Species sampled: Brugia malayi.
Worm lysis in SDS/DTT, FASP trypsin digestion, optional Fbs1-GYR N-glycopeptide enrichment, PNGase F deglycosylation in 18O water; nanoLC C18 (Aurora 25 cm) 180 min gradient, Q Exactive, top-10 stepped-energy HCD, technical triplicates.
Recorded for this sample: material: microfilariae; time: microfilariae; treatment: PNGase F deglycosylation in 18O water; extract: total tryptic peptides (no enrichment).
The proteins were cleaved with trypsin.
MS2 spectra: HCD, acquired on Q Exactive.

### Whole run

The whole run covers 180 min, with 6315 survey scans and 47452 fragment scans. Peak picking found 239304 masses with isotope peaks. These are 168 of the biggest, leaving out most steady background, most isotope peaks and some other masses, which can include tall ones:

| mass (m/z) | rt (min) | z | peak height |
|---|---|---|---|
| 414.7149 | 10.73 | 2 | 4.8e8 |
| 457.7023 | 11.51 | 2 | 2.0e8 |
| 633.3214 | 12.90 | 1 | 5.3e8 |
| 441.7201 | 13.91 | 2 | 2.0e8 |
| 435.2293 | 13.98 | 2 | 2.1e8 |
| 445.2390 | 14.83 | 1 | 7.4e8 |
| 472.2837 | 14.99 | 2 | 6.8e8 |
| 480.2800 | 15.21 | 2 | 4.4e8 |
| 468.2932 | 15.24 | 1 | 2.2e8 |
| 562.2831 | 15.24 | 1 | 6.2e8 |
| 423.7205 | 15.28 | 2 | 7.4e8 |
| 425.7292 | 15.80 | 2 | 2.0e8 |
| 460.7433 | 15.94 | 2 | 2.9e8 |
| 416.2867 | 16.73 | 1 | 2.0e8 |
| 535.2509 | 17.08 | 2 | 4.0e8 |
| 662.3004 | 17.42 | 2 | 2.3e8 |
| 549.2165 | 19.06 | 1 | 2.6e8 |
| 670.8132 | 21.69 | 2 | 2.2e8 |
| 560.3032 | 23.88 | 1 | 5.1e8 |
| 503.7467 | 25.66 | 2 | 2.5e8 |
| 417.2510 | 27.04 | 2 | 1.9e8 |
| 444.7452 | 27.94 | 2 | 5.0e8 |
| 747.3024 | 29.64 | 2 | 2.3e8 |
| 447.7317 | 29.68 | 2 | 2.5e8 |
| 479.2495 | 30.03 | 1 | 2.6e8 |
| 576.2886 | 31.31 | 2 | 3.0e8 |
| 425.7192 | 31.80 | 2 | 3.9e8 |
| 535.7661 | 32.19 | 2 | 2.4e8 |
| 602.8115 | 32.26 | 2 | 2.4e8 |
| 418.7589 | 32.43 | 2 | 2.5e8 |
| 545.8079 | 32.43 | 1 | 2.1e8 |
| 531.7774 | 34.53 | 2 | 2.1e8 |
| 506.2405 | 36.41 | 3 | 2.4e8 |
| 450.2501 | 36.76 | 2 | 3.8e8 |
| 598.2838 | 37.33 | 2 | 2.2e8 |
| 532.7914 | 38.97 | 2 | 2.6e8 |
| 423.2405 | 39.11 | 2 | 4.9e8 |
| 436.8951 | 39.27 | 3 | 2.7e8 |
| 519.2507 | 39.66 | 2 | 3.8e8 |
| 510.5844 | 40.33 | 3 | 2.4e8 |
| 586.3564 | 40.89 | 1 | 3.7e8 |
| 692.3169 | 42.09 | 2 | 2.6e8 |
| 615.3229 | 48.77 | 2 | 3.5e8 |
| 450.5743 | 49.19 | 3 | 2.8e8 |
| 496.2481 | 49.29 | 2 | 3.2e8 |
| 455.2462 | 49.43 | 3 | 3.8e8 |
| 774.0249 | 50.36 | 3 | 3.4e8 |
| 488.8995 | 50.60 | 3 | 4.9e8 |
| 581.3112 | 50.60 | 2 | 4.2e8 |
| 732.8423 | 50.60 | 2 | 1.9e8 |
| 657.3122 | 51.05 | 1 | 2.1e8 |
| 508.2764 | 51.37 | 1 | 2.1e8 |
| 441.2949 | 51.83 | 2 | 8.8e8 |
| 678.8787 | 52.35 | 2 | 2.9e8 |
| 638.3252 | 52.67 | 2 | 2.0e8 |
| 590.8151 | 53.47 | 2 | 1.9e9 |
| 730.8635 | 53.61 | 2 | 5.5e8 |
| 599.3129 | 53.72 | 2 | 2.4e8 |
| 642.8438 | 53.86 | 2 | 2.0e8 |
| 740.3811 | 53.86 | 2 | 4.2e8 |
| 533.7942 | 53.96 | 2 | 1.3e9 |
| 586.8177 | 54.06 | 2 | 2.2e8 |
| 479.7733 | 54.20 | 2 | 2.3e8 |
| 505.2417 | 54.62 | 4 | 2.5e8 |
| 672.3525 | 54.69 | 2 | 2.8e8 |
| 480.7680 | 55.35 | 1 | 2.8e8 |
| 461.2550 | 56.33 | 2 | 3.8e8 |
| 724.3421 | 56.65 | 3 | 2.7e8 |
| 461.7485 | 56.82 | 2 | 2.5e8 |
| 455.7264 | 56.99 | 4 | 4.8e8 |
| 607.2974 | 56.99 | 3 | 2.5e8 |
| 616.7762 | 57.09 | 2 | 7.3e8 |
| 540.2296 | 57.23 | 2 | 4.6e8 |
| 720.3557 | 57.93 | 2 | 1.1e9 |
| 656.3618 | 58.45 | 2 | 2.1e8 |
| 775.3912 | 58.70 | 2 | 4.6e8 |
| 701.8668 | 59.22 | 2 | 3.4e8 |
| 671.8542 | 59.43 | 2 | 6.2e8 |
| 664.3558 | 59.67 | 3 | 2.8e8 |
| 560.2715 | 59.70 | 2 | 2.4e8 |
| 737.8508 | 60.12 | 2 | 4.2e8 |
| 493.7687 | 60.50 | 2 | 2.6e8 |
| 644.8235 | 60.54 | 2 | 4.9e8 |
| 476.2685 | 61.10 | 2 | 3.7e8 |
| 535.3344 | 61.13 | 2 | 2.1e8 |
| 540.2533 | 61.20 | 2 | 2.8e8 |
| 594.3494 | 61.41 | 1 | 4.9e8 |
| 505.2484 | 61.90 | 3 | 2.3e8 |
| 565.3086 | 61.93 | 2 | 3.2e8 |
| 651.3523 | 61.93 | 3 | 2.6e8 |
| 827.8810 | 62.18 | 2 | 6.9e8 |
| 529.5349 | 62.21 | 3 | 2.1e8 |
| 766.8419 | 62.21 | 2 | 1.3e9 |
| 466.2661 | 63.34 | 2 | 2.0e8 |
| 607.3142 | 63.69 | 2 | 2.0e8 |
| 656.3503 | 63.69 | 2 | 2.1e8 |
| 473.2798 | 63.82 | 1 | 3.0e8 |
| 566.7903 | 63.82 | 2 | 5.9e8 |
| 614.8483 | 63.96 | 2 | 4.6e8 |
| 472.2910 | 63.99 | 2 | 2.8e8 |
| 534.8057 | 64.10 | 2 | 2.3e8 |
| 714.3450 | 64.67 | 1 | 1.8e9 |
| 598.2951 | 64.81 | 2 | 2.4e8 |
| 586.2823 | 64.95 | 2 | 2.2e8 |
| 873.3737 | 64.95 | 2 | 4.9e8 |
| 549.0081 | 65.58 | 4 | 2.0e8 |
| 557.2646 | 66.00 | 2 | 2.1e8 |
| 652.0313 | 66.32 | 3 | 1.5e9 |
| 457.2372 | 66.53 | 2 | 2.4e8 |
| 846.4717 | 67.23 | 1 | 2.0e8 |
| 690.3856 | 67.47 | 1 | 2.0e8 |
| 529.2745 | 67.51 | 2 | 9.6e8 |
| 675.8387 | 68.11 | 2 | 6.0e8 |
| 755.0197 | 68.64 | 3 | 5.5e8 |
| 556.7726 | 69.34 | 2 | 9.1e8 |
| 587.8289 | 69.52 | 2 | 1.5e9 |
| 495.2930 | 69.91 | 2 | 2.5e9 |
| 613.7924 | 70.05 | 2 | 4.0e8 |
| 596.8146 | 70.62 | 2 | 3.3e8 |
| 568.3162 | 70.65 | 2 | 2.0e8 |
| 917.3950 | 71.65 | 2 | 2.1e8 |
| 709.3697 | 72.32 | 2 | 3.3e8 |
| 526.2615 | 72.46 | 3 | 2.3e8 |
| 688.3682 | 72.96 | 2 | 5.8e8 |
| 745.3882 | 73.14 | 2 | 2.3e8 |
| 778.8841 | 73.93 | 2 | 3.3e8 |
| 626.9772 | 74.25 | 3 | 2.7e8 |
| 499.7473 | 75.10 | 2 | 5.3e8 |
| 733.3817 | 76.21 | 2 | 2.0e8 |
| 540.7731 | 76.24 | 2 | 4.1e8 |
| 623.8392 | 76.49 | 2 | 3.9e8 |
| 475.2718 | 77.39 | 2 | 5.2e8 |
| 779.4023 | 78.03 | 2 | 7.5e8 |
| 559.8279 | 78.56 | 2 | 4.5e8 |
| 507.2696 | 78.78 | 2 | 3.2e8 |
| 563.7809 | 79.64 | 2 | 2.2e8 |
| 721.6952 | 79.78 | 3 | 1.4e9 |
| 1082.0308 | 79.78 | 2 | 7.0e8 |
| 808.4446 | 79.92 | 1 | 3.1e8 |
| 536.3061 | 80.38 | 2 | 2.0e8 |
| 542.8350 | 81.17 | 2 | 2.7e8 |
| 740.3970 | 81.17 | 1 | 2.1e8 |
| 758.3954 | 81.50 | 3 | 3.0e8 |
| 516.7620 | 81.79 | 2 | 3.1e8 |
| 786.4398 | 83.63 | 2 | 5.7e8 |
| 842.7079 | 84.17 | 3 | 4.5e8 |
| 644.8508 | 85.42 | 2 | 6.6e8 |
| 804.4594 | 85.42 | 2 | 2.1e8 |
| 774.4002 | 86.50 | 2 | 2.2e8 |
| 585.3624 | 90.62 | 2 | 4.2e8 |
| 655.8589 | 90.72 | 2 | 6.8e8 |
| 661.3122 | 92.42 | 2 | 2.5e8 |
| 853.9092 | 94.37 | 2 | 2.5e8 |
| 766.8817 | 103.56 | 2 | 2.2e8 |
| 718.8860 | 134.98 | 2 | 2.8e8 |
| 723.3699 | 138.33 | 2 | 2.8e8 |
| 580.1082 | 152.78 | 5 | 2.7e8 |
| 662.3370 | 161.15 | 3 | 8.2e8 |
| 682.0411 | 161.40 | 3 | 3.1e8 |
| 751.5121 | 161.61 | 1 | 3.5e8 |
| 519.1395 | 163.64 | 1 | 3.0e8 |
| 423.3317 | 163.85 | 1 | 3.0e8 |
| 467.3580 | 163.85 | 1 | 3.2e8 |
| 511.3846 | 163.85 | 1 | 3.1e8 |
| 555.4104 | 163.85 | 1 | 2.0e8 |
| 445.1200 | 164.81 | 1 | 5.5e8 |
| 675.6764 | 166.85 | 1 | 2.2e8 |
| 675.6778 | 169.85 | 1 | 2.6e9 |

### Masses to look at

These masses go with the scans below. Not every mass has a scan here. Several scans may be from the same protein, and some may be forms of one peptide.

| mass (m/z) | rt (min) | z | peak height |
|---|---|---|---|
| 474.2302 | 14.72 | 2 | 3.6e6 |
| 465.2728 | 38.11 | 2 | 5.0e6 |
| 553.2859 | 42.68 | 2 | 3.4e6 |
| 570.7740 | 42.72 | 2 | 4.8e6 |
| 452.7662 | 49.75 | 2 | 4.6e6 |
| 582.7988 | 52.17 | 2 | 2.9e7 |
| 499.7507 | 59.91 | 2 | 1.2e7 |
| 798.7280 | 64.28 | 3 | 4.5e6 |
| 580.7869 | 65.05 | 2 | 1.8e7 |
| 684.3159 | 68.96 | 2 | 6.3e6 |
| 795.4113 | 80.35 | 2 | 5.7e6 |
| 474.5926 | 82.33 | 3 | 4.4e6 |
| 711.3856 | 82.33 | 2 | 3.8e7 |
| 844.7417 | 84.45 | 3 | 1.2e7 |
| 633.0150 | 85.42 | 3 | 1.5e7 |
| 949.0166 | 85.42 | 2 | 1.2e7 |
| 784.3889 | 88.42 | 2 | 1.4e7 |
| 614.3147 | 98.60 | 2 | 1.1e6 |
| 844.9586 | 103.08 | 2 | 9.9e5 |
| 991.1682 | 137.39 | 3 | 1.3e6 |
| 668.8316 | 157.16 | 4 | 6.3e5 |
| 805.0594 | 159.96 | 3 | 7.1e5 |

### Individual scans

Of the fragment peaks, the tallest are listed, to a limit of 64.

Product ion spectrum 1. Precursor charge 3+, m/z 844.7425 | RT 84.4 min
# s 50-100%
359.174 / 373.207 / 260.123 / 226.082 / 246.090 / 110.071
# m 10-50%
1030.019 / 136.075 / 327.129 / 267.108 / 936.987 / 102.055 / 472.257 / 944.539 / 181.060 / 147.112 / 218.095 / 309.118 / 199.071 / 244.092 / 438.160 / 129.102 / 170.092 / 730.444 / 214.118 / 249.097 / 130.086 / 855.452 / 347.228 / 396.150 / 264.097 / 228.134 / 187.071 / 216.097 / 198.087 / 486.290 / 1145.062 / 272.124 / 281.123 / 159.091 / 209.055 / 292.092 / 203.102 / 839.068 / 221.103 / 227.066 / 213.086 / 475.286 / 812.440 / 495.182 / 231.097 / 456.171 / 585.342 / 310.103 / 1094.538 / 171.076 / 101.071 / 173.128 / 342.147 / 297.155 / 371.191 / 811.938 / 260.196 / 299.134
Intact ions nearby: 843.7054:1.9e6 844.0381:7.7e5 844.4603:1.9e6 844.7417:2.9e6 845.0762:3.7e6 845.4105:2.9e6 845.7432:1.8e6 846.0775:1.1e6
Likeliest peptide: ENTEGEYSGIEHEIVN(deam)GVVQSIK (almost certain, 98%)
Source protein: Isocitrate dehydrogenase [NAD] subunit, mitochondrial (bma-idha-1, A0A0K0IYX3)
Assignments: 147.112 is y1, 260.196 is y2, 347.228 is y3, 475.286 is y4, 730.444 is y7, 944.539 is y9, 811.938 is y15^2+, 855.452 is y16^2+, 936.987 is y17^2+, 1030.019 is y19^2+, 1094.538 is y20^2+, 1145.062 is y21^2+, 244.092 is b2, 129.102 is y1-18, 130.086 is y1-17, 226.082 is b2-18, 227.066 is b2-17, 327.129 is b3-18, 456.171 is b4-18, 102.055 is a1, 216.097 is a2, 839.068 is precursor-17^3+, 272.124 is int(VN(deam)G), 371.191 is int(VN(deam)GV), 396.150 is int(EHE), 101.071 is imm. Q, 110.071 is imm. H, 136.075 is imm. Y, 812.440 is y15^2+ isotope

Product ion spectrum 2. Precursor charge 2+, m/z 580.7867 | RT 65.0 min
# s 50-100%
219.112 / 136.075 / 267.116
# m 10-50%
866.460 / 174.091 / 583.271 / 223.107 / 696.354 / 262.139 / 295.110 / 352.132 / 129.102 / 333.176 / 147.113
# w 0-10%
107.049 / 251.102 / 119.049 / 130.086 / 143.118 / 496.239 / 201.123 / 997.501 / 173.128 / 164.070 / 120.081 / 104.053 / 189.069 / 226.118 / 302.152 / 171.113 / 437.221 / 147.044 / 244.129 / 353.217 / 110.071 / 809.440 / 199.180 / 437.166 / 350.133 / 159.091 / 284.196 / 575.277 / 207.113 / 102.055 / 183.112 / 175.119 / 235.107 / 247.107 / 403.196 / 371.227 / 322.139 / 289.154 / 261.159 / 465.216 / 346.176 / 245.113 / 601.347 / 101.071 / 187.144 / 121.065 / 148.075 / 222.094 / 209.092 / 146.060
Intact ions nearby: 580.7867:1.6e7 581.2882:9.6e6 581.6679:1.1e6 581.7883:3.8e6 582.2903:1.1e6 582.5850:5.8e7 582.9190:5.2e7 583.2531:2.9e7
Likeliest peptide: YMGLISYADK (almost certain, 99%)
Source protein: Isocitrate dehydrogenase [NAD] subunit, mitochondrial (bma-idha-1, A0A0K0IYX3)
Assignments: 147.113 is y1, 262.139 is y2, 333.176 is y3, 496.239 is y4, 583.271 is y5, 696.354 is y6, 809.440 is y7, 866.460 is y8, 997.501 is y9, 295.110 is b2, 352.132 is b3, 465.216 is b4, 129.102 is y1-18, 130.086 is y1-17, 244.129 is y2-18, 245.113 is y2-17, 267.116 is a2, 437.221 is a4, 143.118 is int(GL-28), 171.113 is int(GL), 173.128 is int(IS-28), 183.112 is int(IS-18), 189.069 is int(MG), 201.123 is int(IS), 207.113 is int(YA-28), 223.107 is int(SY-28), 235.107 is int(YA), 251.102 is int(SY), 284.196 is int(GLI), 302.152 is int(MGL), 322.139 is int(SYA), 350.133 is int(YAD), 371.227 is int(GLIS), 437.166 is int(SYAD), 104.053 is imm. M, 136.075 is imm. Y

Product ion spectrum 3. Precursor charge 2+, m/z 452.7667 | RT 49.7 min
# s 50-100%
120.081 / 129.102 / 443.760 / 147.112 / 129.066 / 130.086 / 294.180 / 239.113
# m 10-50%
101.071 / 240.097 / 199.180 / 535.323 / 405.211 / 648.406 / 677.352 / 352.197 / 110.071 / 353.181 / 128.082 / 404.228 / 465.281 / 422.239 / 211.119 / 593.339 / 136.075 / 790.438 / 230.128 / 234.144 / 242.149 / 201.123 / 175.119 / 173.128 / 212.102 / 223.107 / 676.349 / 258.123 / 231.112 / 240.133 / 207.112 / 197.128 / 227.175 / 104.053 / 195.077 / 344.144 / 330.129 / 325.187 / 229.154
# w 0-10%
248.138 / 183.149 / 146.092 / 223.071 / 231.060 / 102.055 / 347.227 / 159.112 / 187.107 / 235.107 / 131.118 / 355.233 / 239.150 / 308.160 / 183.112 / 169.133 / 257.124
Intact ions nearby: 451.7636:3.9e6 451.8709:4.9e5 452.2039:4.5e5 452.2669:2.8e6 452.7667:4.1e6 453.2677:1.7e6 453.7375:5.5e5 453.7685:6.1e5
Likeliest peptide: QQLLQFK (almost certain, 99%)
Source protein: Bm4088 (Bm4088, A0A0H5S167)
Assignments: 147.112 is y1, 294.180 is y2, 422.239 is y3, 535.323 is y4, 648.406 is y5, 257.124 is b2, 129.102 is y1-18, 130.086 is y1-17, 404.228 is y3-18, 405.211 is y3-17, 239.113 is b2-18, 240.097 is b2-17, 352.197 is b3-18, 353.181 is b3-17, 465.281 is b4-18, 593.339 is b5-18, 101.071 is a1, 443.760 is precursor-18^2+, 199.180 is int(LL-28), 227.175 is int(LL), 242.149 is int(QL), 355.233 is int(QLL), 120.081 is imm. F

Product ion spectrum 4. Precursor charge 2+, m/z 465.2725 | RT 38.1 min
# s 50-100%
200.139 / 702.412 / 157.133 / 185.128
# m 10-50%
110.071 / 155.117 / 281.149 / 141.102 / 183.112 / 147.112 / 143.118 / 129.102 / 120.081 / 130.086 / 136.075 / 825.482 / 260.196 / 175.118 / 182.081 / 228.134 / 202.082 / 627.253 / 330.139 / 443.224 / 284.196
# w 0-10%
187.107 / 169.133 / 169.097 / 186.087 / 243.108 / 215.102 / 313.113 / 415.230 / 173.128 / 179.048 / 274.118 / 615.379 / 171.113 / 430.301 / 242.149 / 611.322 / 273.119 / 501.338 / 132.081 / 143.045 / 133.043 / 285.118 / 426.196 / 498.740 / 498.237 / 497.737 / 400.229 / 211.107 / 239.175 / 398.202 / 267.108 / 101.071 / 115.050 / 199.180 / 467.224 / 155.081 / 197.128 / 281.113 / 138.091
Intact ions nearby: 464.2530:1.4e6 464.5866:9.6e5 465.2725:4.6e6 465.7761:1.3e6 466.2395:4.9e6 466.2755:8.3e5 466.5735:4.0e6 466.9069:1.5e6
Likeliest peptide: NISNAGLIK (almost certain, 99%)
Source protein: Bm4088 (Bm4088, A0A0H5S167)
Assignments: 147.112 is y1, 260.196 is y2, 430.301 is y4, 501.338 is y5, 615.379 is y6, 702.412 is y7, 228.134 is b2, 129.102 is y1-18, 130.086 is y1-17, 211.107 is b2-17, 200.139 is a2, 242.149 is int(AGL), 243.108 is int(NAG), 273.119 is int(SNA), 284.196 is int(GLI), 330.139 is int(SNAG)

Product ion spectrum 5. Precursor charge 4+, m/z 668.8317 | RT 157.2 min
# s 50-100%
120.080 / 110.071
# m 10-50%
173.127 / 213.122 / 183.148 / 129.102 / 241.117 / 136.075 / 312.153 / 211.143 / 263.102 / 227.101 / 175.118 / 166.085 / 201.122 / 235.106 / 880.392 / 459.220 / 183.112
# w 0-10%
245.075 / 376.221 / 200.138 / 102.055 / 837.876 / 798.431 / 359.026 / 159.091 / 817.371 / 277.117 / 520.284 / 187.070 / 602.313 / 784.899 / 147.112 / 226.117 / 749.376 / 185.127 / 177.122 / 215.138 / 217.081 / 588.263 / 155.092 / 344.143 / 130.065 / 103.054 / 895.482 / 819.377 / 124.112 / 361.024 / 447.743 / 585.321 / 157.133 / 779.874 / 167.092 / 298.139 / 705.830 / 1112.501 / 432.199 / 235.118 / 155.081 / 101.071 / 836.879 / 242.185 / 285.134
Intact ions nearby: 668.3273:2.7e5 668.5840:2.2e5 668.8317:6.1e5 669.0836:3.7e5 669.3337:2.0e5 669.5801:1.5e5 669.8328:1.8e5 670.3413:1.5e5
Likeliest peptide: LKDEVVNISDFDAIFFHC(cam)PFTR via the M+2 peak (highly likely, 90%)
Source protein: Hydroxymethylglutaryl-CoA synthase (bma-hmgs-1, A0A0H5S0Z6)
Assignments: 175.118 is y1, 520.284 is y4, 817.371 is y6, 705.830 is y11^2+, 836.879 is y13^2+, 880.392 is y14^2+, 242.185 is b2, 585.321 is b5, 798.431 is b7, 235.118 is b4-17^2+, 447.743 is b8-17^2+, 344.143 is int(DEV), 432.199 is int(FFH), 102.055 is imm. E, 110.071 is imm. H, 120.080 is imm. F

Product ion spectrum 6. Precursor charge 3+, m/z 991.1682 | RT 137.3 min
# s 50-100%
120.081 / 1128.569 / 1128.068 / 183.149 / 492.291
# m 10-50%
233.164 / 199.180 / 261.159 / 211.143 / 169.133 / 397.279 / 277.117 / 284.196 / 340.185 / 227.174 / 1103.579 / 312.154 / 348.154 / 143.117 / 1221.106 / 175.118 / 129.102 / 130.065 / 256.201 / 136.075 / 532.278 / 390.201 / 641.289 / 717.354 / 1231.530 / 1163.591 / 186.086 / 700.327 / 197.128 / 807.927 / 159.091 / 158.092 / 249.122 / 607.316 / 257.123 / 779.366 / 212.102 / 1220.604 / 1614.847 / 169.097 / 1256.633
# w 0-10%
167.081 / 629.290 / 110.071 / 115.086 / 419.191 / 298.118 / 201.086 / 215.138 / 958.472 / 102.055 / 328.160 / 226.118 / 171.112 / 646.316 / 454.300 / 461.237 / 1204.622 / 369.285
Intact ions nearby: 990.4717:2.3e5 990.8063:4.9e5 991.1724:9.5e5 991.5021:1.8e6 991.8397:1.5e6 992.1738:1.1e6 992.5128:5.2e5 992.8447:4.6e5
Likeliest peptide: IFEAANAPIEWDPVDVTPVKGDDGIFR (almost certain, 99%)
Source protein: Isocitrate dehydrogenase [NAD] subunit, mitochondrial (bma-idha-1, A0A0K0IYX3)
Assignments: 175.118 is y1, 492.291 is y4, 607.316 is y5, 779.366 is y7, 1103.579 is y10, 1204.622 is y11, 1614.847 is y15, 807.927 is y15^2+, 958.472 is y17^2+, 1128.068 is y20^2+, 1163.591 is y21^2+, 1220.604 is y22^2+, 261.159 is b2, 390.201 is b3, 461.237 is b4, 532.278 is b5, 646.316 is b6, 717.354 is b7, 158.092 is y1-17, 629.290 is b6-17, 700.327 is b7-17, 233.164 is a2, 143.117 is int(GI-28), 169.097 is int(AP), 169.133 is int(PV-28), 171.112 is int(GI), 183.149 is int(PI-28), 186.086 is int(AN), 197.128 is int(PV), 201.086 is int(EA), 211.143 is int(PI), 249.122 is int(FE-28), 257.123 is int(AAN), 277.117 is int(FE), 312.154 is int(DPV), 328.160 is int(AANA), 340.185 is int(PIE), 348.154 is int(FEA), 419.191 is int(FEAA), 641.289 is int(PIEWD), 102.055 is imm. E, 120.081 is imm. F, 159.091 is imm. W, 1128.569 is y20^2+ isotope, 1221.106 is y22^2+ isotope

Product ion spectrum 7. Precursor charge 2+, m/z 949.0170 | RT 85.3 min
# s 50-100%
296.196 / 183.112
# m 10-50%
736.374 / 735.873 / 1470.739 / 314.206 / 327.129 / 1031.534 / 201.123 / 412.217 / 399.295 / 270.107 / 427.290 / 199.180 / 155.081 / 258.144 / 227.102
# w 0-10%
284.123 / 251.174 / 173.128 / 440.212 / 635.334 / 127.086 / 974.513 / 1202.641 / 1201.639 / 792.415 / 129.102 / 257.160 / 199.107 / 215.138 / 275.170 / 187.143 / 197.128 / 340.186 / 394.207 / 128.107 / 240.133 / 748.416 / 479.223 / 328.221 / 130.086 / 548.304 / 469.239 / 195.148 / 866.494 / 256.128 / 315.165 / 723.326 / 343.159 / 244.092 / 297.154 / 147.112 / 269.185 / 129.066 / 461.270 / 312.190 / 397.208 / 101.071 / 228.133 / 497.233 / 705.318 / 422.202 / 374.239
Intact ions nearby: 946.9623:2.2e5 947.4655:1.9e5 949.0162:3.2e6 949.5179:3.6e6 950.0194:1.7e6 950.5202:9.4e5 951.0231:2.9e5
Likeliest peptide: VTLIPGDGIGPEISSSVQK (almost certain, 99%)
Source protein: Isocitrate dehydrogenase [NAD] subunit, mitochondrial (bma-idha-1, A0A0K0IYX3)
Assignments: 147.112 is y1, 275.170 is y2, 374.239 is y3, 461.270 is y4, 548.304 is y5, 635.334 is y6, 748.416 is y7, 974.513 is y9, 1031.534 is y10, 1201.639 is y12, 1470.739 is y15, 735.873 is y15^2+, 792.415 is y16^2+, 201.123 is b2, 314.206 is b3, 427.290 is b4, 866.494 is b9, 129.102 is y1-18, 130.086 is y1-17, 257.160 is y2-18, 258.144 is y2-17, 183.112 is b2-18, 296.196 is b3-18, 173.128 is a2, 399.295 is a4, 127.086 is int(PG-28), 155.081 is int(PG), 187.143 is int(TL-28), 197.128 is int(TL-18), 199.107 is int(PE-28), 215.138 is int(TL), 227.102 is int(PE), 228.133 is int(VQ), 270.107 is int(PGD), 284.123 is int(GPE), 297.154 is int(SVQ-18), 315.165 is int(SVQ), 327.129 is int(PGDG), 328.221 is int(TLI), 340.186 is int(PEI), 343.159 is int(GDGI), 397.208 is int(IGPE), 440.212 is int(PGDGI), 497.233 is int(PGDGIG), 101.071 is imm. Q, 736.374 is y15^2+ isotope, 1202.641 is y12 isotope

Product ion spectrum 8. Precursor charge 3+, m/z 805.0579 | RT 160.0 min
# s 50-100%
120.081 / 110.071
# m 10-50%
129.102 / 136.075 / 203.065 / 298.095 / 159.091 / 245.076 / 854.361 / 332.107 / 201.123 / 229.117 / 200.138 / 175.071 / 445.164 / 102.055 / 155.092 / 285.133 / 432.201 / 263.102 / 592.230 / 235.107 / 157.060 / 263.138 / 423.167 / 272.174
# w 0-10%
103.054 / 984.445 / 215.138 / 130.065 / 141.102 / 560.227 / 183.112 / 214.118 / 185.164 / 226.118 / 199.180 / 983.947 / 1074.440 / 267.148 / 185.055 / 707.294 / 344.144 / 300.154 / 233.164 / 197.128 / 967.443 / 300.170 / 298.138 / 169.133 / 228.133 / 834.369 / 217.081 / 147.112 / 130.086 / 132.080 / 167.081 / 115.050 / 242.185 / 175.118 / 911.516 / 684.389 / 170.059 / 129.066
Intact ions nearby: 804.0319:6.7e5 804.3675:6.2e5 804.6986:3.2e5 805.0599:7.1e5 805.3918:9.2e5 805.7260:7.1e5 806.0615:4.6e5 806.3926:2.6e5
Likeliest peptide: LKDEVVNISDFDAIFFHC(cam)PF (highly likely, 90%)
Source protein: Hydroxymethylglutaryl-CoA synthase (bma-hmgs-1, A0A0H5S0Z6)
Assignments: 263.138 is y2, 423.167 is y3, 560.227 is y4, 707.294 is y5, 854.361 is y6, 967.443 is y7, 242.185 is b2, 684.389 is b6, 911.516 is b8, 300.154 is int(DAI), 344.144 is int(DEV), 432.201 is int(FFH), 445.164 is int(FHC(cam)), 592.230 is int(FFHC(cam)), 102.055 is imm. E, 110.071 is imm. H, 120.081 is imm. F

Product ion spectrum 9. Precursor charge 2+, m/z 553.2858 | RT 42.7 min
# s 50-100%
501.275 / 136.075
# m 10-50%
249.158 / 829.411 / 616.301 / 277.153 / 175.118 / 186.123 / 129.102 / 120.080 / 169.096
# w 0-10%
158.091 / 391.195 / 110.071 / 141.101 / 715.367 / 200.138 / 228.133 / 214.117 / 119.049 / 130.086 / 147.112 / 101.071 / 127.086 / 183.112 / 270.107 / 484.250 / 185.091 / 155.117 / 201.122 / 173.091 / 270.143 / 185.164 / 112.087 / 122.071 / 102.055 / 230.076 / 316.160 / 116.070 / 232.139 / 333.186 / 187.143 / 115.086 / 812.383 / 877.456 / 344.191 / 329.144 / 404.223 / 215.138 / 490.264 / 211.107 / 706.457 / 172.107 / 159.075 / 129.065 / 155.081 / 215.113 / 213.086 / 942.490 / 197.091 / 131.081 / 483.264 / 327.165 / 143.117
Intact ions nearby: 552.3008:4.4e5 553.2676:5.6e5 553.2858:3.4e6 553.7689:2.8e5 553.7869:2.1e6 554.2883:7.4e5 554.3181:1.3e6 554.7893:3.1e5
Likeliest peptide: YLNVDPATGR (almost certain, 99%)
Source protein: Bm2028, isoform f; Bm2028, isoform g (Bma-clp-1.1, A0A4E9F8K5)
Assignments: 175.118 is y1, 232.139 is y2, 333.186 is y3, 404.223 is y4, 501.275 is y5, 616.301 is y6, 715.367 is y7, 829.411 is y8, 942.490 is y9, 277.153 is b2, 391.195 is b3, 490.264 is b4, 158.091 is y1-17, 215.113 is y2-17, 316.160 is y3-17, 483.264 is y5-18, 484.250 is y5-17, 812.383 is y8-17, 249.158 is a2, 131.081 is int(TG-28), 141.101 is int(PA-28), 155.081 is int(AT-18), 159.075 is int(TG), 169.096 is int(PA), 173.091 is int(AT), 185.091 is int(DP-28), 186.123 is int(NV-28), 200.138 is int(LN-28), 213.086 is int(DP), 214.117 is int(NV), 228.133 is int(LN), 270.143 is int(PAT), 327.165 is int(PATG), 329.144 is int(NVD), 112.087 is imm. R-17, 136.075 is imm. Y

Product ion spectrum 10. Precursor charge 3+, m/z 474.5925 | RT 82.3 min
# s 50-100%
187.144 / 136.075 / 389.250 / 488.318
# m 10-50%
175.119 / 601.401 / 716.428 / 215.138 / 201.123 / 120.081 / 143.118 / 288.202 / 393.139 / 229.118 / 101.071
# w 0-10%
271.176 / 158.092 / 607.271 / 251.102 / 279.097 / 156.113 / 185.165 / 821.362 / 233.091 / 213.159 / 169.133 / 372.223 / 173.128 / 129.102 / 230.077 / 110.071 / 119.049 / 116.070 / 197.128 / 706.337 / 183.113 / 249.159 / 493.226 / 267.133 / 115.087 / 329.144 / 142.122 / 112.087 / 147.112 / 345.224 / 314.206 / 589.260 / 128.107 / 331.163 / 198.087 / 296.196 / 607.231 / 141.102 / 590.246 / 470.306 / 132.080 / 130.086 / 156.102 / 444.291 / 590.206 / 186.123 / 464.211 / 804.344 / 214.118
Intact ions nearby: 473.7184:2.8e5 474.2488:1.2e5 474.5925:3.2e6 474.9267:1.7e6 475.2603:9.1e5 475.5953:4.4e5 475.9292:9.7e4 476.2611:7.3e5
Likeliest peptide: TLYDNVDIVTIR (almost certain, 99%)
Source protein: Isocitrate dehydrogenase [NAD] subunit, mitochondrial (bma-idha-1, A0A0K0IYX3)
Assignments: 175.119 is y1, 288.202 is y2, 389.250 is y3, 488.318 is y4, 601.401 is y5, 716.428 is y6, 215.138 is b2, 493.226 is b4, 607.271 is b5, 706.337 is b6, 821.362 is b7, 158.092 is y1-17, 271.176 is y2-17, 372.223 is y3-17, 186.123 is y3-18^2+, 470.306 is y4-18, 197.128 is b2-18, 589.260 is b5-18, 590.246 is b5-17, 804.344 is b7-17, 187.144 is a2, 173.128 is int(VT-28), 183.113 is int(VT-18), 185.165 is int(IV-28), 201.123 is int(VT), 213.159 is int(IV), 214.118 is int(NV), 229.118 is int(DI), 230.077 is int(DN), 251.102 is int(YD-28), 279.097 is int(YD), 296.196 is int(IVT-18), 314.206 is int(IVT), 329.144 is int(DNV), 393.139 is int(YDN), 112.087 is imm. R-17, 136.075 is imm. Y

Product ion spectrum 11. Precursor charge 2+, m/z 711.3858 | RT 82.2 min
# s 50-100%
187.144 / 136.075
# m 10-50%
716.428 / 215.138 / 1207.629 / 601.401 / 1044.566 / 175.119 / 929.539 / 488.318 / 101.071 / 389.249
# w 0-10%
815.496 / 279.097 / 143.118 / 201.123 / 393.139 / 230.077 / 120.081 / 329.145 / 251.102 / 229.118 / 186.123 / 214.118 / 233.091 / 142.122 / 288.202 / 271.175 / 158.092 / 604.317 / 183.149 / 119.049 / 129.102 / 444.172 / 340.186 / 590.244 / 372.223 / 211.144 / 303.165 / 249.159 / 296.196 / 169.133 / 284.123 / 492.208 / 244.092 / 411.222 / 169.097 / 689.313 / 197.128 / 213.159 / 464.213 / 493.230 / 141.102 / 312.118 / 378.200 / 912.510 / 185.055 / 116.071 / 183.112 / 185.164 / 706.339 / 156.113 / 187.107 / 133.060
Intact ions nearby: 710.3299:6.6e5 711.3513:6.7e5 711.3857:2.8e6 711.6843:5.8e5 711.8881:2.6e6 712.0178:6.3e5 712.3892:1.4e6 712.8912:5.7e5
Same neutral mass as scan 10, at another charge and at about the same time. The peaks in common include that scan's b4, b6, y1, y2, y3, y4, y5 and y6.
Likeliest peptide: TLYDNVDIVTIR (almost certain, 99%)
Source protein: Isocitrate dehydrogenase [NAD] subunit, mitochondrial (bma-idha-1, A0A0K0IYX3)
Assignments: 175.119 is y1, 288.202 is y2, 389.249 is y3, 488.318 is y4, 601.401 is y5, 716.428 is y6, 815.496 is y7, 929.539 is y8, 1044.566 is y9, 1207.629 is y10, 604.317 is y10^2+, 215.138 is b2, 378.200 is b3, 493.230 is b4, 706.339 is b6, 158.092 is y1-17, 271.175 is y2-17, 372.223 is y3-17, 912.510 is y8-17, 197.128 is b2-18, 590.244 is b5-17, 689.313 is b6-17, 187.144 is a2, 183.112 is int(VT-18), 185.164 is int(IV-28), 186.123 is int(NV-28), 201.123 is int(VT), 213.159 is int(IV), 214.118 is int(NV), 229.118 is int(DI), 230.077 is int(DN), 251.102 is int(YD-28), 279.097 is int(YD), 329.145 is int(DNV), 393.139 is int(YDN), 444.172 is int(DNVD), 492.208 is int(YDNV), 136.075 is imm. Y

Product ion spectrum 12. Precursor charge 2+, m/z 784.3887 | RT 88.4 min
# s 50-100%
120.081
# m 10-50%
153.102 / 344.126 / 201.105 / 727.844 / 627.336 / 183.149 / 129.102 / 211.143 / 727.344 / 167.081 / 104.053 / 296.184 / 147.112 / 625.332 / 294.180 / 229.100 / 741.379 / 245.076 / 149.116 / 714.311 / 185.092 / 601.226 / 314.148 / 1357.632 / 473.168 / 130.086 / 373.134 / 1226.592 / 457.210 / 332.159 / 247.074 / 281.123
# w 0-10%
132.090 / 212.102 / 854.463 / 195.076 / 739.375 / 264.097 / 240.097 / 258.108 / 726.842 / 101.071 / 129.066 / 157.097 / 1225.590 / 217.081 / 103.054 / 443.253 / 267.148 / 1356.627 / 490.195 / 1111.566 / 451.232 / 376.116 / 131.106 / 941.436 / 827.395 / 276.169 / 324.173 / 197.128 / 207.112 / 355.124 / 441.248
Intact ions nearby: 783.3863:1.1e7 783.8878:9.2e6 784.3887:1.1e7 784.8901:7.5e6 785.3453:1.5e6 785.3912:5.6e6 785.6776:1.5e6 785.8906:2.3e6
Likeliest peptide: no reliable match

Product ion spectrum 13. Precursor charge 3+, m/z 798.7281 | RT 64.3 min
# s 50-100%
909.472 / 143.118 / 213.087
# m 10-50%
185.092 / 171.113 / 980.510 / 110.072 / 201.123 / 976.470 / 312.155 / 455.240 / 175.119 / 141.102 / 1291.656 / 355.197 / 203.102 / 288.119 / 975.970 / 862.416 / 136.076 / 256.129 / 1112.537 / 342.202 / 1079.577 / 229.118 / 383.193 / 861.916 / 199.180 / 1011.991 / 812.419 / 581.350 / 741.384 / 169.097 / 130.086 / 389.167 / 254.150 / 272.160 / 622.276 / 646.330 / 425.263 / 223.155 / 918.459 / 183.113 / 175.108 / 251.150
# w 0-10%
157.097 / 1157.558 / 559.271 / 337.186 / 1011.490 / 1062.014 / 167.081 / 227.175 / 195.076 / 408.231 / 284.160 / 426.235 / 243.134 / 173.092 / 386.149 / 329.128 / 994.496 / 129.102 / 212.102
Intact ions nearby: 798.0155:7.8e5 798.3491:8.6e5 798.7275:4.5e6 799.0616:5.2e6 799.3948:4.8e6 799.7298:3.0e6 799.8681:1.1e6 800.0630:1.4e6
Likeliest peptide: AVTTADLETSNPDVAPAC(cam)GVHIR (almost certain, 99%)
Source protein: DNA-directed RNA polymerase II subunit RPB3 (Bm2624, A0A1P6BJD5)
Assignments: 175.119 is y1, 425.263 is y3, 581.350 is y5, 741.384 is y6, 812.419 is y7, 909.472 is y8, 455.240 is y8^2+, 980.510 is y9, 1079.577 is y10, 1291.656 is y12, 646.330 is y12^2+, 861.916 is y16^2+, 918.459 is y17^2+, 975.970 is y18^2+, 1011.490 is y19^2+, 1062.014 is y20^2+, 1112.537 is y21^2+, 171.113 is b2, 272.160 is b3, 559.271 is b6, 408.231 is y3-17, 254.150 is b3-18, 355.197 is b4-18, 426.235 is b5-18, 143.118 is a2, 129.102 is int(GV-28), 141.102 is int(AP-28), 157.097 is int(GV), 169.097 is int(AP), 173.092 is int(TA), 175.108 is int(TT-28), 183.113 is int(VT-18), 185.092 is int(PD-28), 201.123 is int(VT), 203.102 is int(TT), 212.102 is int(NP), 213.087 is int(PD), 223.155 is int(HI-28), 229.118 is int(DL), 243.134 is int(LE), 251.150 is int(HI), 288.119 is int(TAD), 312.155 is int(PDV), 329.128 is int(PAC(cam)), 383.193 is int(PDVA), 386.149 is int(PAC(cam)G), 389.167 is int(TTAD), 622.276 is int(PAC(cam)GVH), 110.072 is imm. H, 862.416 is y16^2+ isotope, 976.470 is y18^2+ isotope, 1011.991 is y19^2+ isotope

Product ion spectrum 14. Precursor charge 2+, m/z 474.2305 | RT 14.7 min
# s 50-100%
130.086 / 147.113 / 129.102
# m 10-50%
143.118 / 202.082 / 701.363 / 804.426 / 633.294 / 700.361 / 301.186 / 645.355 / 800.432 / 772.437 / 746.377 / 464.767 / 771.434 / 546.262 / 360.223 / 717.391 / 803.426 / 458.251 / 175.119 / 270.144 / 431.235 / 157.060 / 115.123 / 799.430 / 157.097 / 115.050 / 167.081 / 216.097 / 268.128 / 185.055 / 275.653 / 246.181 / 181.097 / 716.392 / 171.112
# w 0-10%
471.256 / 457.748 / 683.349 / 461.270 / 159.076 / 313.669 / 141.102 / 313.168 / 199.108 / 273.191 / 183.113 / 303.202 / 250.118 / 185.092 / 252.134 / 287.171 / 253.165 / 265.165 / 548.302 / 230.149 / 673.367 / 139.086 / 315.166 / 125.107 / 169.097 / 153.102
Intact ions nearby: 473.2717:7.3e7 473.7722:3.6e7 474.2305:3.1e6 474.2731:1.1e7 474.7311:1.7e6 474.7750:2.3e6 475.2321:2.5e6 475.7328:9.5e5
Likeliest peptide: SNLSDQQR (more likely than not, 80%)
Source protein: Bm9740 (Bm9740, A0A0I9N961), if the peptide is right
Assignments: 175.119 is y1, 431.235 is y3, 546.262 is y4, 633.294 is y5, 746.377 is y6, 202.082 is b2, 315.166 is b3, 185.055 is b2-17, 287.171 is a3

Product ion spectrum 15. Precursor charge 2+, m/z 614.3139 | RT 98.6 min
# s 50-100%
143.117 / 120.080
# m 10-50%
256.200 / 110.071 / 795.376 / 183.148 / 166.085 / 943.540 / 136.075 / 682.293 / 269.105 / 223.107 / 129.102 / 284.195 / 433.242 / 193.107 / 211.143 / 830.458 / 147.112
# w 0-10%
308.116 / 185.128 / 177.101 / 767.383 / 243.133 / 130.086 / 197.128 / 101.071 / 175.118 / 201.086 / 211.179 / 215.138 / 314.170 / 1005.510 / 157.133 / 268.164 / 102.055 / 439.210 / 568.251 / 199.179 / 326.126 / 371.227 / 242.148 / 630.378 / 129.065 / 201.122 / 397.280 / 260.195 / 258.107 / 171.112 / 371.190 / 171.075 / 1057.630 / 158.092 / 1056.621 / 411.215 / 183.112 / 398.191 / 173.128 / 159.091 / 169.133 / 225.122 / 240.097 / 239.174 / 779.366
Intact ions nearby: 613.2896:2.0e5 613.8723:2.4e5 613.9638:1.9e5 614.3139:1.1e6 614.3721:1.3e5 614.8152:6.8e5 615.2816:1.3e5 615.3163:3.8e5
Likeliest peptide: HMGIENLPIGF (almost certain, 99%)
Source protein: Bm2028, isoform f; Bm2028, isoform g (Bma-clp-1.1, A0A4E9F8K5)
Assignments: 166.085 is y1, 223.107 is y2, 433.242 is y4, 269.105 is b2, 326.126 is b3, 439.210 is b4, 568.251 is b5, 682.293 is b6, 795.376 is b7, 398.191 is b7^2+, 1005.510 is b9, 308.116 is b3-18, 411.215 is a4, 767.383 is a7, 268.164 is int(PIG), 102.055 is imm. E, 110.071 is imm. H, 120.080 is imm. F

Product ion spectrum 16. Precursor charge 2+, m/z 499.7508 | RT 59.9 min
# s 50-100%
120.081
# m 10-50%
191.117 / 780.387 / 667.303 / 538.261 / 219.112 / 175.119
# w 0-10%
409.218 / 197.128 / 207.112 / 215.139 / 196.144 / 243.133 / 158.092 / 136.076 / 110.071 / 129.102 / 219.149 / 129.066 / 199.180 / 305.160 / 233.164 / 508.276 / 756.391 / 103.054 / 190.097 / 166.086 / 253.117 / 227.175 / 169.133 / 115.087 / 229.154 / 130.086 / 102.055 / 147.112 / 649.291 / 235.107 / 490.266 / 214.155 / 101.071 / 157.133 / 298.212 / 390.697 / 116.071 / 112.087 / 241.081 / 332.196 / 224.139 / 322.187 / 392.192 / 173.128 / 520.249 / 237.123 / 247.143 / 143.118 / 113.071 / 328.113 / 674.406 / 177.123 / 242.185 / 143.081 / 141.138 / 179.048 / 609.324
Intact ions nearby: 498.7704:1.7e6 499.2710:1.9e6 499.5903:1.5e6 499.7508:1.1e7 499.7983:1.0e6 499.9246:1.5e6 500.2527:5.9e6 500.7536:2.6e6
Likeliest peptide: AFLEESFR (almost certain, 99%)
Source protein: Bm9740 (Bm9740, A0A0I9N961)
Assignments: 175.119 is y1, 322.187 is y2, 409.218 is y3, 538.261 is y4, 667.303 is y5, 780.387 is y6, 390.697 is y6^2+, 219.112 is b2, 332.196 is b3, 158.092 is y1-17, 305.160 is y2-17, 392.192 is y3-17, 520.249 is y4-18, 649.291 is y5-18, 191.117 is a2, 207.112 is int(SF-28), 215.139 is int(LE-28), 235.107 is int(SF), 243.133 is int(LE), 102.055 is imm. E, 112.087 is imm. R-17, 120.081 is imm. F

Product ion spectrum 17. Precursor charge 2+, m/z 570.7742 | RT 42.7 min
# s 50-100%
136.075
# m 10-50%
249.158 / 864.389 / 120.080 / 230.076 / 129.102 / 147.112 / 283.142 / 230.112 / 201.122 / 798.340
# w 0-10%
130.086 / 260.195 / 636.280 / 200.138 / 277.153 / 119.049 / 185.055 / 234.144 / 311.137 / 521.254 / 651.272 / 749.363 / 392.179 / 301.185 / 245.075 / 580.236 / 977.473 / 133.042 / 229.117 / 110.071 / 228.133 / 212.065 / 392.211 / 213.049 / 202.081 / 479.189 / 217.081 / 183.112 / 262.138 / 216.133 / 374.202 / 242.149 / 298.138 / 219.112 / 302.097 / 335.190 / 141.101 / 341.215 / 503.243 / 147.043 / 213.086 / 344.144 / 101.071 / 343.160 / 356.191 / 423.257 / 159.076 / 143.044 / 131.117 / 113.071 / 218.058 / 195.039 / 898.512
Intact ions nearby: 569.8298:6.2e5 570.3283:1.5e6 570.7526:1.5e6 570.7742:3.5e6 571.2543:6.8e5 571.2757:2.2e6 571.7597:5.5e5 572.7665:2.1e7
Likeliest peptide: YLDIDEGTSK (almost certain, 99%)
Source protein: Bm9740 (Bm9740, A0A0I9N961)
Assignments: 147.112 is y1, 234.144 is y2, 335.190 is y3, 392.211 is y4, 521.254 is y5, 636.280 is y6, 749.363 is y7, 864.389 is y8, 977.473 is y9, 277.153 is b2, 392.179 is b3, 129.102 is y1-18, 130.086 is y1-17, 216.133 is y2-18, 374.202 is y4-18, 503.243 is y5-18, 249.158 is a2, 159.076 is int(GT), 201.122 is int(LD-28), 217.081 is int(DE-28), 229.117 is int(LD), 245.075 is int(DE), 302.097 is int(DEG), 344.144 is int(DID), 136.075 is imm. Y

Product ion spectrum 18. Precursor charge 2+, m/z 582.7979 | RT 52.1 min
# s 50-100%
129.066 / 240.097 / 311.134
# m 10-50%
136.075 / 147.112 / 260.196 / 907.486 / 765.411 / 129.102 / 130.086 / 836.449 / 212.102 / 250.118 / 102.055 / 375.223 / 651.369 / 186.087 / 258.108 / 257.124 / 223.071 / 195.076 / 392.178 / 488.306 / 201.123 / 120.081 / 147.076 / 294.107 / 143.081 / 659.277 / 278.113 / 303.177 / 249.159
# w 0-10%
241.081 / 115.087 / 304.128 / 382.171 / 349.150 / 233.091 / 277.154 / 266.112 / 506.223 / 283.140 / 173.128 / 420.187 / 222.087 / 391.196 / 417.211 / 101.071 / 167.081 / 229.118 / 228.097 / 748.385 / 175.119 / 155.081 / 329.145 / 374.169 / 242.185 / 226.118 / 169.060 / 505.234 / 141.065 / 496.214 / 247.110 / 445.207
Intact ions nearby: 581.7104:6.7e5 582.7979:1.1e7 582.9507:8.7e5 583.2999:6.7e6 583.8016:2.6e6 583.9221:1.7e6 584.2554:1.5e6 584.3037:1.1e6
Likeliest peptide: EQAANYLDIK (almost certain, 99%)
Source protein: Isocitrate dehydrogenase [NAD] subunit, mitochondrial (bma-idha-1, A0A0K0IYX3)
Assignments: 147.112 is y1, 260.196 is y2, 375.223 is y3, 488.306 is y4, 651.369 is y5, 765.411 is y6, 836.449 is y7, 907.486 is y8, 258.108 is b2, 329.145 is b3, 129.102 is y1-18, 130.086 is y1-17, 242.185 is y2-18, 748.385 is y6-17, 240.097 is b2-18, 241.081 is b2-17, 311.134 is b3-18, 382.171 is b4-18, 496.214 is b5-18, 659.277 is b6-18, 102.055 is a1, 115.087 is int(AA-28), 143.081 is int(AA), 186.087 is int(AN), 201.123 is int(LD-28), 229.118 is int(LD), 249.159 is int(YL-28), 250.118 is int(NY-28), 257.124 is int(AAN), 277.154 is int(YL), 278.113 is int(NY), 349.150 is int(ANY), 391.196 is int(NYL), 392.178 is int(YLD), 420.187 is int(AANY), 506.223 is int(NYLD), 101.071 is imm. Q, 136.075 is imm. Y

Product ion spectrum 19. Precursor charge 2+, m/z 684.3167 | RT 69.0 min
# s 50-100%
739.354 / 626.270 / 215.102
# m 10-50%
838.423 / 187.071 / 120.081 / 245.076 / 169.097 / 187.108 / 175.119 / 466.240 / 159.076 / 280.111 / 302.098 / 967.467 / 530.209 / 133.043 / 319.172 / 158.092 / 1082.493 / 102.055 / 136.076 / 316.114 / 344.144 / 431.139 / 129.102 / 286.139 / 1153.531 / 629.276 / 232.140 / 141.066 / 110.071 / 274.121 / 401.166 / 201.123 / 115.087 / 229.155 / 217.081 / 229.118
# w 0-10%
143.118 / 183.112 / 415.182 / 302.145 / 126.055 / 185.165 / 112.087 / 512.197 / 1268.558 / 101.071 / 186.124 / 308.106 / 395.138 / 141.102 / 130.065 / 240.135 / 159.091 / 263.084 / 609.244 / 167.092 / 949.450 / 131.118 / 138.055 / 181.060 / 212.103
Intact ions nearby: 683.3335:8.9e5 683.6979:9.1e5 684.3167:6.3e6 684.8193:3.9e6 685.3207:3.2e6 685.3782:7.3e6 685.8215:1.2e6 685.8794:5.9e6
Likeliest peptide: VDADEVIC(cam)FSGR (almost certain, 99%)
Source protein: Bm4088 (Bm4088, A0A0H5S167)
Assignments: 175.119 is y1, 232.140 is y2, 319.172 is y3, 466.240 is y4, 626.270 is y5, 739.354 is y6, 838.423 is y7, 967.467 is y8, 1082.493 is y9, 1153.531 is y10, 1268.558 is y11, 215.102 is b2, 286.139 is b3, 401.166 is b4, 530.209 is b5, 629.276 is b6, 158.092 is y1-17, 302.145 is y3-17, 609.244 is y5-17, 949.450 is y8-18, 512.197 is b5-18, 187.108 is a2, 159.076 is int(DA-28), 187.071 is int(DA), 201.123 is int(EV-28), 217.081 is int(DE-28), 229.118 is int(EV), 245.076 is int(DE), 274.121 is int(IC(cam)), 280.111 is int(C(cam)F-28), 302.098 is int(DAD), 308.106 is int(C(cam)F), 316.114 is int(ADE), 344.144 is int(DEV), 395.138 is int(C(cam)FS), 415.182 is int(ADEV), 431.139 is int(DADE), 102.055 is imm. E, 112.087 is imm. R-17, 120.081 is imm. F, 133.043 is imm. C(cam)

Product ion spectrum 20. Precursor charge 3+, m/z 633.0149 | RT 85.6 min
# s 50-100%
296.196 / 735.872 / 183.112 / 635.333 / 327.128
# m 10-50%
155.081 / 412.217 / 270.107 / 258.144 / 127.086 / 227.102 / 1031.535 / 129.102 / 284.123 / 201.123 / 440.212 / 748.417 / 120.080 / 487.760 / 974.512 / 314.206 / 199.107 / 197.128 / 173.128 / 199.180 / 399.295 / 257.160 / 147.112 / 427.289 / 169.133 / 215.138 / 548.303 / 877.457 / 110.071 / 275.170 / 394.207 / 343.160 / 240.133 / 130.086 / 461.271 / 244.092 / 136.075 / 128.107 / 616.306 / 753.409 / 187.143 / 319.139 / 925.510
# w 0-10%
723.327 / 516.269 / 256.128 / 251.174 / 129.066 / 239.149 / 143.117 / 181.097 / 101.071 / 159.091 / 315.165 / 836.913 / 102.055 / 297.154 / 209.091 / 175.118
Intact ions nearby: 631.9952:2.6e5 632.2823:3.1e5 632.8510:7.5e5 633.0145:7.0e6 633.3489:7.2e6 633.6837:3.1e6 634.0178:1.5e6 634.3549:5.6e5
The same neutral mass as scan 7, at another charge and at about the same time. Recurring here: scan 7's y2, y4, y5, y6, y7, y9, y10 and y15^2+.
Likeliest peptide: VTLIPGDGIGPEISSSVQK (almost certain, 99%)
Source protein: Isocitrate dehydrogenase [NAD] subunit, mitochondrial (bma-idha-1, A0A0K0IYX3)
Assignments: 147.112 is y1, 275.170 is y2, 461.271 is y4, 548.303 is y5, 635.333 is y6, 748.417 is y7, 877.457 is y8, 974.512 is y9, 487.760 is y9^2+, 1031.535 is y10, 516.269 is y10^2+, 735.872 is y15^2+, 201.123 is b2, 314.206 is b3, 427.289 is b4, 753.409 is b8, 129.102 is y1-18, 130.086 is y1-17, 257.160 is y2-18, 258.144 is y2-17, 183.112 is b2-18, 296.196 is b3-18, 173.128 is a2, 399.295 is a4, 127.086 is int(PG-28), 155.081 is int(PG), 187.143 is int(TL-28), 197.128 is int(TL-18), 199.107 is int(PE-28), 209.091 is int(PE-18), 215.138 is int(TL), 227.102 is int(PE), 270.107 is int(PGD), 284.123 is int(GPE), 297.154 is int(SVQ-18), 315.165 is int(SVQ), 327.128 is int(PGDG), 343.160 is int(GDGI), 440.212 is int(PGDGI), 101.071 is imm. Q, 102.055 is imm. E

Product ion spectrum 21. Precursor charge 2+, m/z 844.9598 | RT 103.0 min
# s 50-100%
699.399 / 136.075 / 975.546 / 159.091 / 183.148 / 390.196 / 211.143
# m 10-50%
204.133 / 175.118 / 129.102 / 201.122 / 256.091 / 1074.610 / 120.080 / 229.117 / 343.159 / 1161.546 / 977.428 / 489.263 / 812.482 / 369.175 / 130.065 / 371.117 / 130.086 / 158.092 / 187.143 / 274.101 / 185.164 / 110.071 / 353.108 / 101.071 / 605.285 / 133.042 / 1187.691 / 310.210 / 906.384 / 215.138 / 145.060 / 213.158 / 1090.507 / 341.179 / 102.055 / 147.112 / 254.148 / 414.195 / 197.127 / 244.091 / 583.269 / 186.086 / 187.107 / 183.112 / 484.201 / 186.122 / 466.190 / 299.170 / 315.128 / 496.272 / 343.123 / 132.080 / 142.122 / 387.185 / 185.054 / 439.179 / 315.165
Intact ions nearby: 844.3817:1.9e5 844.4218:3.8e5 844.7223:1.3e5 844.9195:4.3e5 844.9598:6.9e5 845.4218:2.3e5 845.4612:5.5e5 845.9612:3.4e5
Likeliest peptide: IDN(deam)GTLVYIPLVGEGK (more likely than not, 65%)
Source protein: Bm4088 (Bm4088, A0A0H5S167), if the peptide is right
Assignments: 147.112 is y1, 204.133 is y2, 390.196 is y4, 489.263 is y5, 699.399 is y7, 812.482 is y8, 975.546 is y9, 1074.610 is y10, 1187.691 is y11, 229.117 is b2, 129.102 is y1-18, 130.086 is y1-17, 186.122 is y2-18, 187.107 is y2-17, 315.165 is y3-18, 484.201 is b5-18, 201.122 is a2, 244.091 is int(GEG), 256.091 is int(N(deam)GT-18), 274.101 is int(N(deam)GT), 310.210 is int(PLV), 343.159 is int(VGEG), 387.185 is int(N(deam)GTL), 496.272 is int(PLVGE), 102.055 is imm. E, 136.075 is imm. Y

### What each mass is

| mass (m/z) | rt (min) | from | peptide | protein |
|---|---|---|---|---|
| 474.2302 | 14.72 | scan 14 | SNLSDQQR (uncertain) | Bm9740 (A0A0I9N961), if the peptide is right |
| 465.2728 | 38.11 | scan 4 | NISNAGLIK | Bm4088 (A0A0H5S167) |
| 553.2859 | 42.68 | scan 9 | YLNVDPATGR | Bma-clp-1.1 |
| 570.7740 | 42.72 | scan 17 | YLDIDEGTSK | Bm9740 (A0A0I9N961) |
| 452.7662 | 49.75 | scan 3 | QQLLQFK | Bm4088 (A0A0H5S167) |
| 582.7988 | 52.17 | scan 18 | EQAANYLDIK | bma-idha-1 |
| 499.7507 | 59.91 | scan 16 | AFLEESFR | Bm9740 (A0A0I9N961) |
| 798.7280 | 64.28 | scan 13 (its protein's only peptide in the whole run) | AVTTADLETSNPDVAPAC(cam)GVHIR | DNA-directed RNA polymerase II subunit RPB3 (A0A1P6BJD5) (rests on one peptide) |
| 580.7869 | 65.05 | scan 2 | YMGLISYADK | bma-idha-1 |
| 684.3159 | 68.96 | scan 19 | VDADEVIC(cam)FSGR | Bm4088 (A0A0H5S167) |
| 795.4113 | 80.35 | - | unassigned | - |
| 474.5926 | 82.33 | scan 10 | TLYDNVDIVTIR | bma-idha-1 |
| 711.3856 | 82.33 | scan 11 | TLYDNVDIVTIR | bma-idha-1 |
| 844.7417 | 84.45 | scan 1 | ENTEGEYSGIEHEIVN(deam)GVVQSIK | bma-idha-1 |
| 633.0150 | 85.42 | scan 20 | VTLIPGDGIGPEISSSVQK | bma-idha-1 |
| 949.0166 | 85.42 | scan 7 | VTLIPGDGIGPEISSSVQK | bma-idha-1 |
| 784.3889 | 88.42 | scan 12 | unassigned | - |
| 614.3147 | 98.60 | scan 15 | HMGIENLPIGF | Bma-clp-1.1 |
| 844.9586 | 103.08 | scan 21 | IDN(deam)GTLVYIPLVGEGK (uncertain) | Bm4088 (A0A0H5S167), if the peptide is right |
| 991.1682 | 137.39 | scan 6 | IFEAANAPIEWDPVDVTPVKGDDGIFR | bma-idha-1 |
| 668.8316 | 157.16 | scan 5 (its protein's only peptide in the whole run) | LKDEVVNISDFDAIFFHC(cam)PFTR via the M+2 peak | bma-hmgs-1 (rests on one peptide) |
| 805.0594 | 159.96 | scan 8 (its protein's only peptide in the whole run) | LKDEVVNISDFDAIFFHC(cam)PF | bma-hmgs-1 (rests on one peptide) |

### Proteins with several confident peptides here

- Scans 1, 2, 6, 7, 10, 11, 18 and 20: 6 peptides of Isocitrate dehydrogenase [NAD] subunit, mitochondrial (bma-idha-1, A0A0K0IYX3). These scans cover residues 28-73, 129-163, 211-220 and 310-319 of its 359 residues.
- Scans 3, 4 and 19: 3 peptides of Bm4088 (Bm4088, A0A0H5S167). These scans cover residues 124-135, 180-188 and 307-313 of its 347 residues. Scan 21 may belong here too.
- Scans 5 and 8: 2 peptides of Hydroxymethylglutaryl-CoA synthase (bma-hmgs-1, A0A0H5S0Z6). These scans cover residues 240-261 of its 473 residues.
- Scans 9 and 15: 2 peptides of Bm2028, isoform f; Bm2028, isoform g (Bma-clp-1.1, A0A4E9F8K5). These scans cover residues 335-344 and 803-813 of its 889 residues.
- Scans 16 and 17: 2 peptides of Bm9740 (Bm9740, A0A0I9N961). These scans cover residues 352-361 and 447-454 of its 531 residues. Scan 14 may belong here too.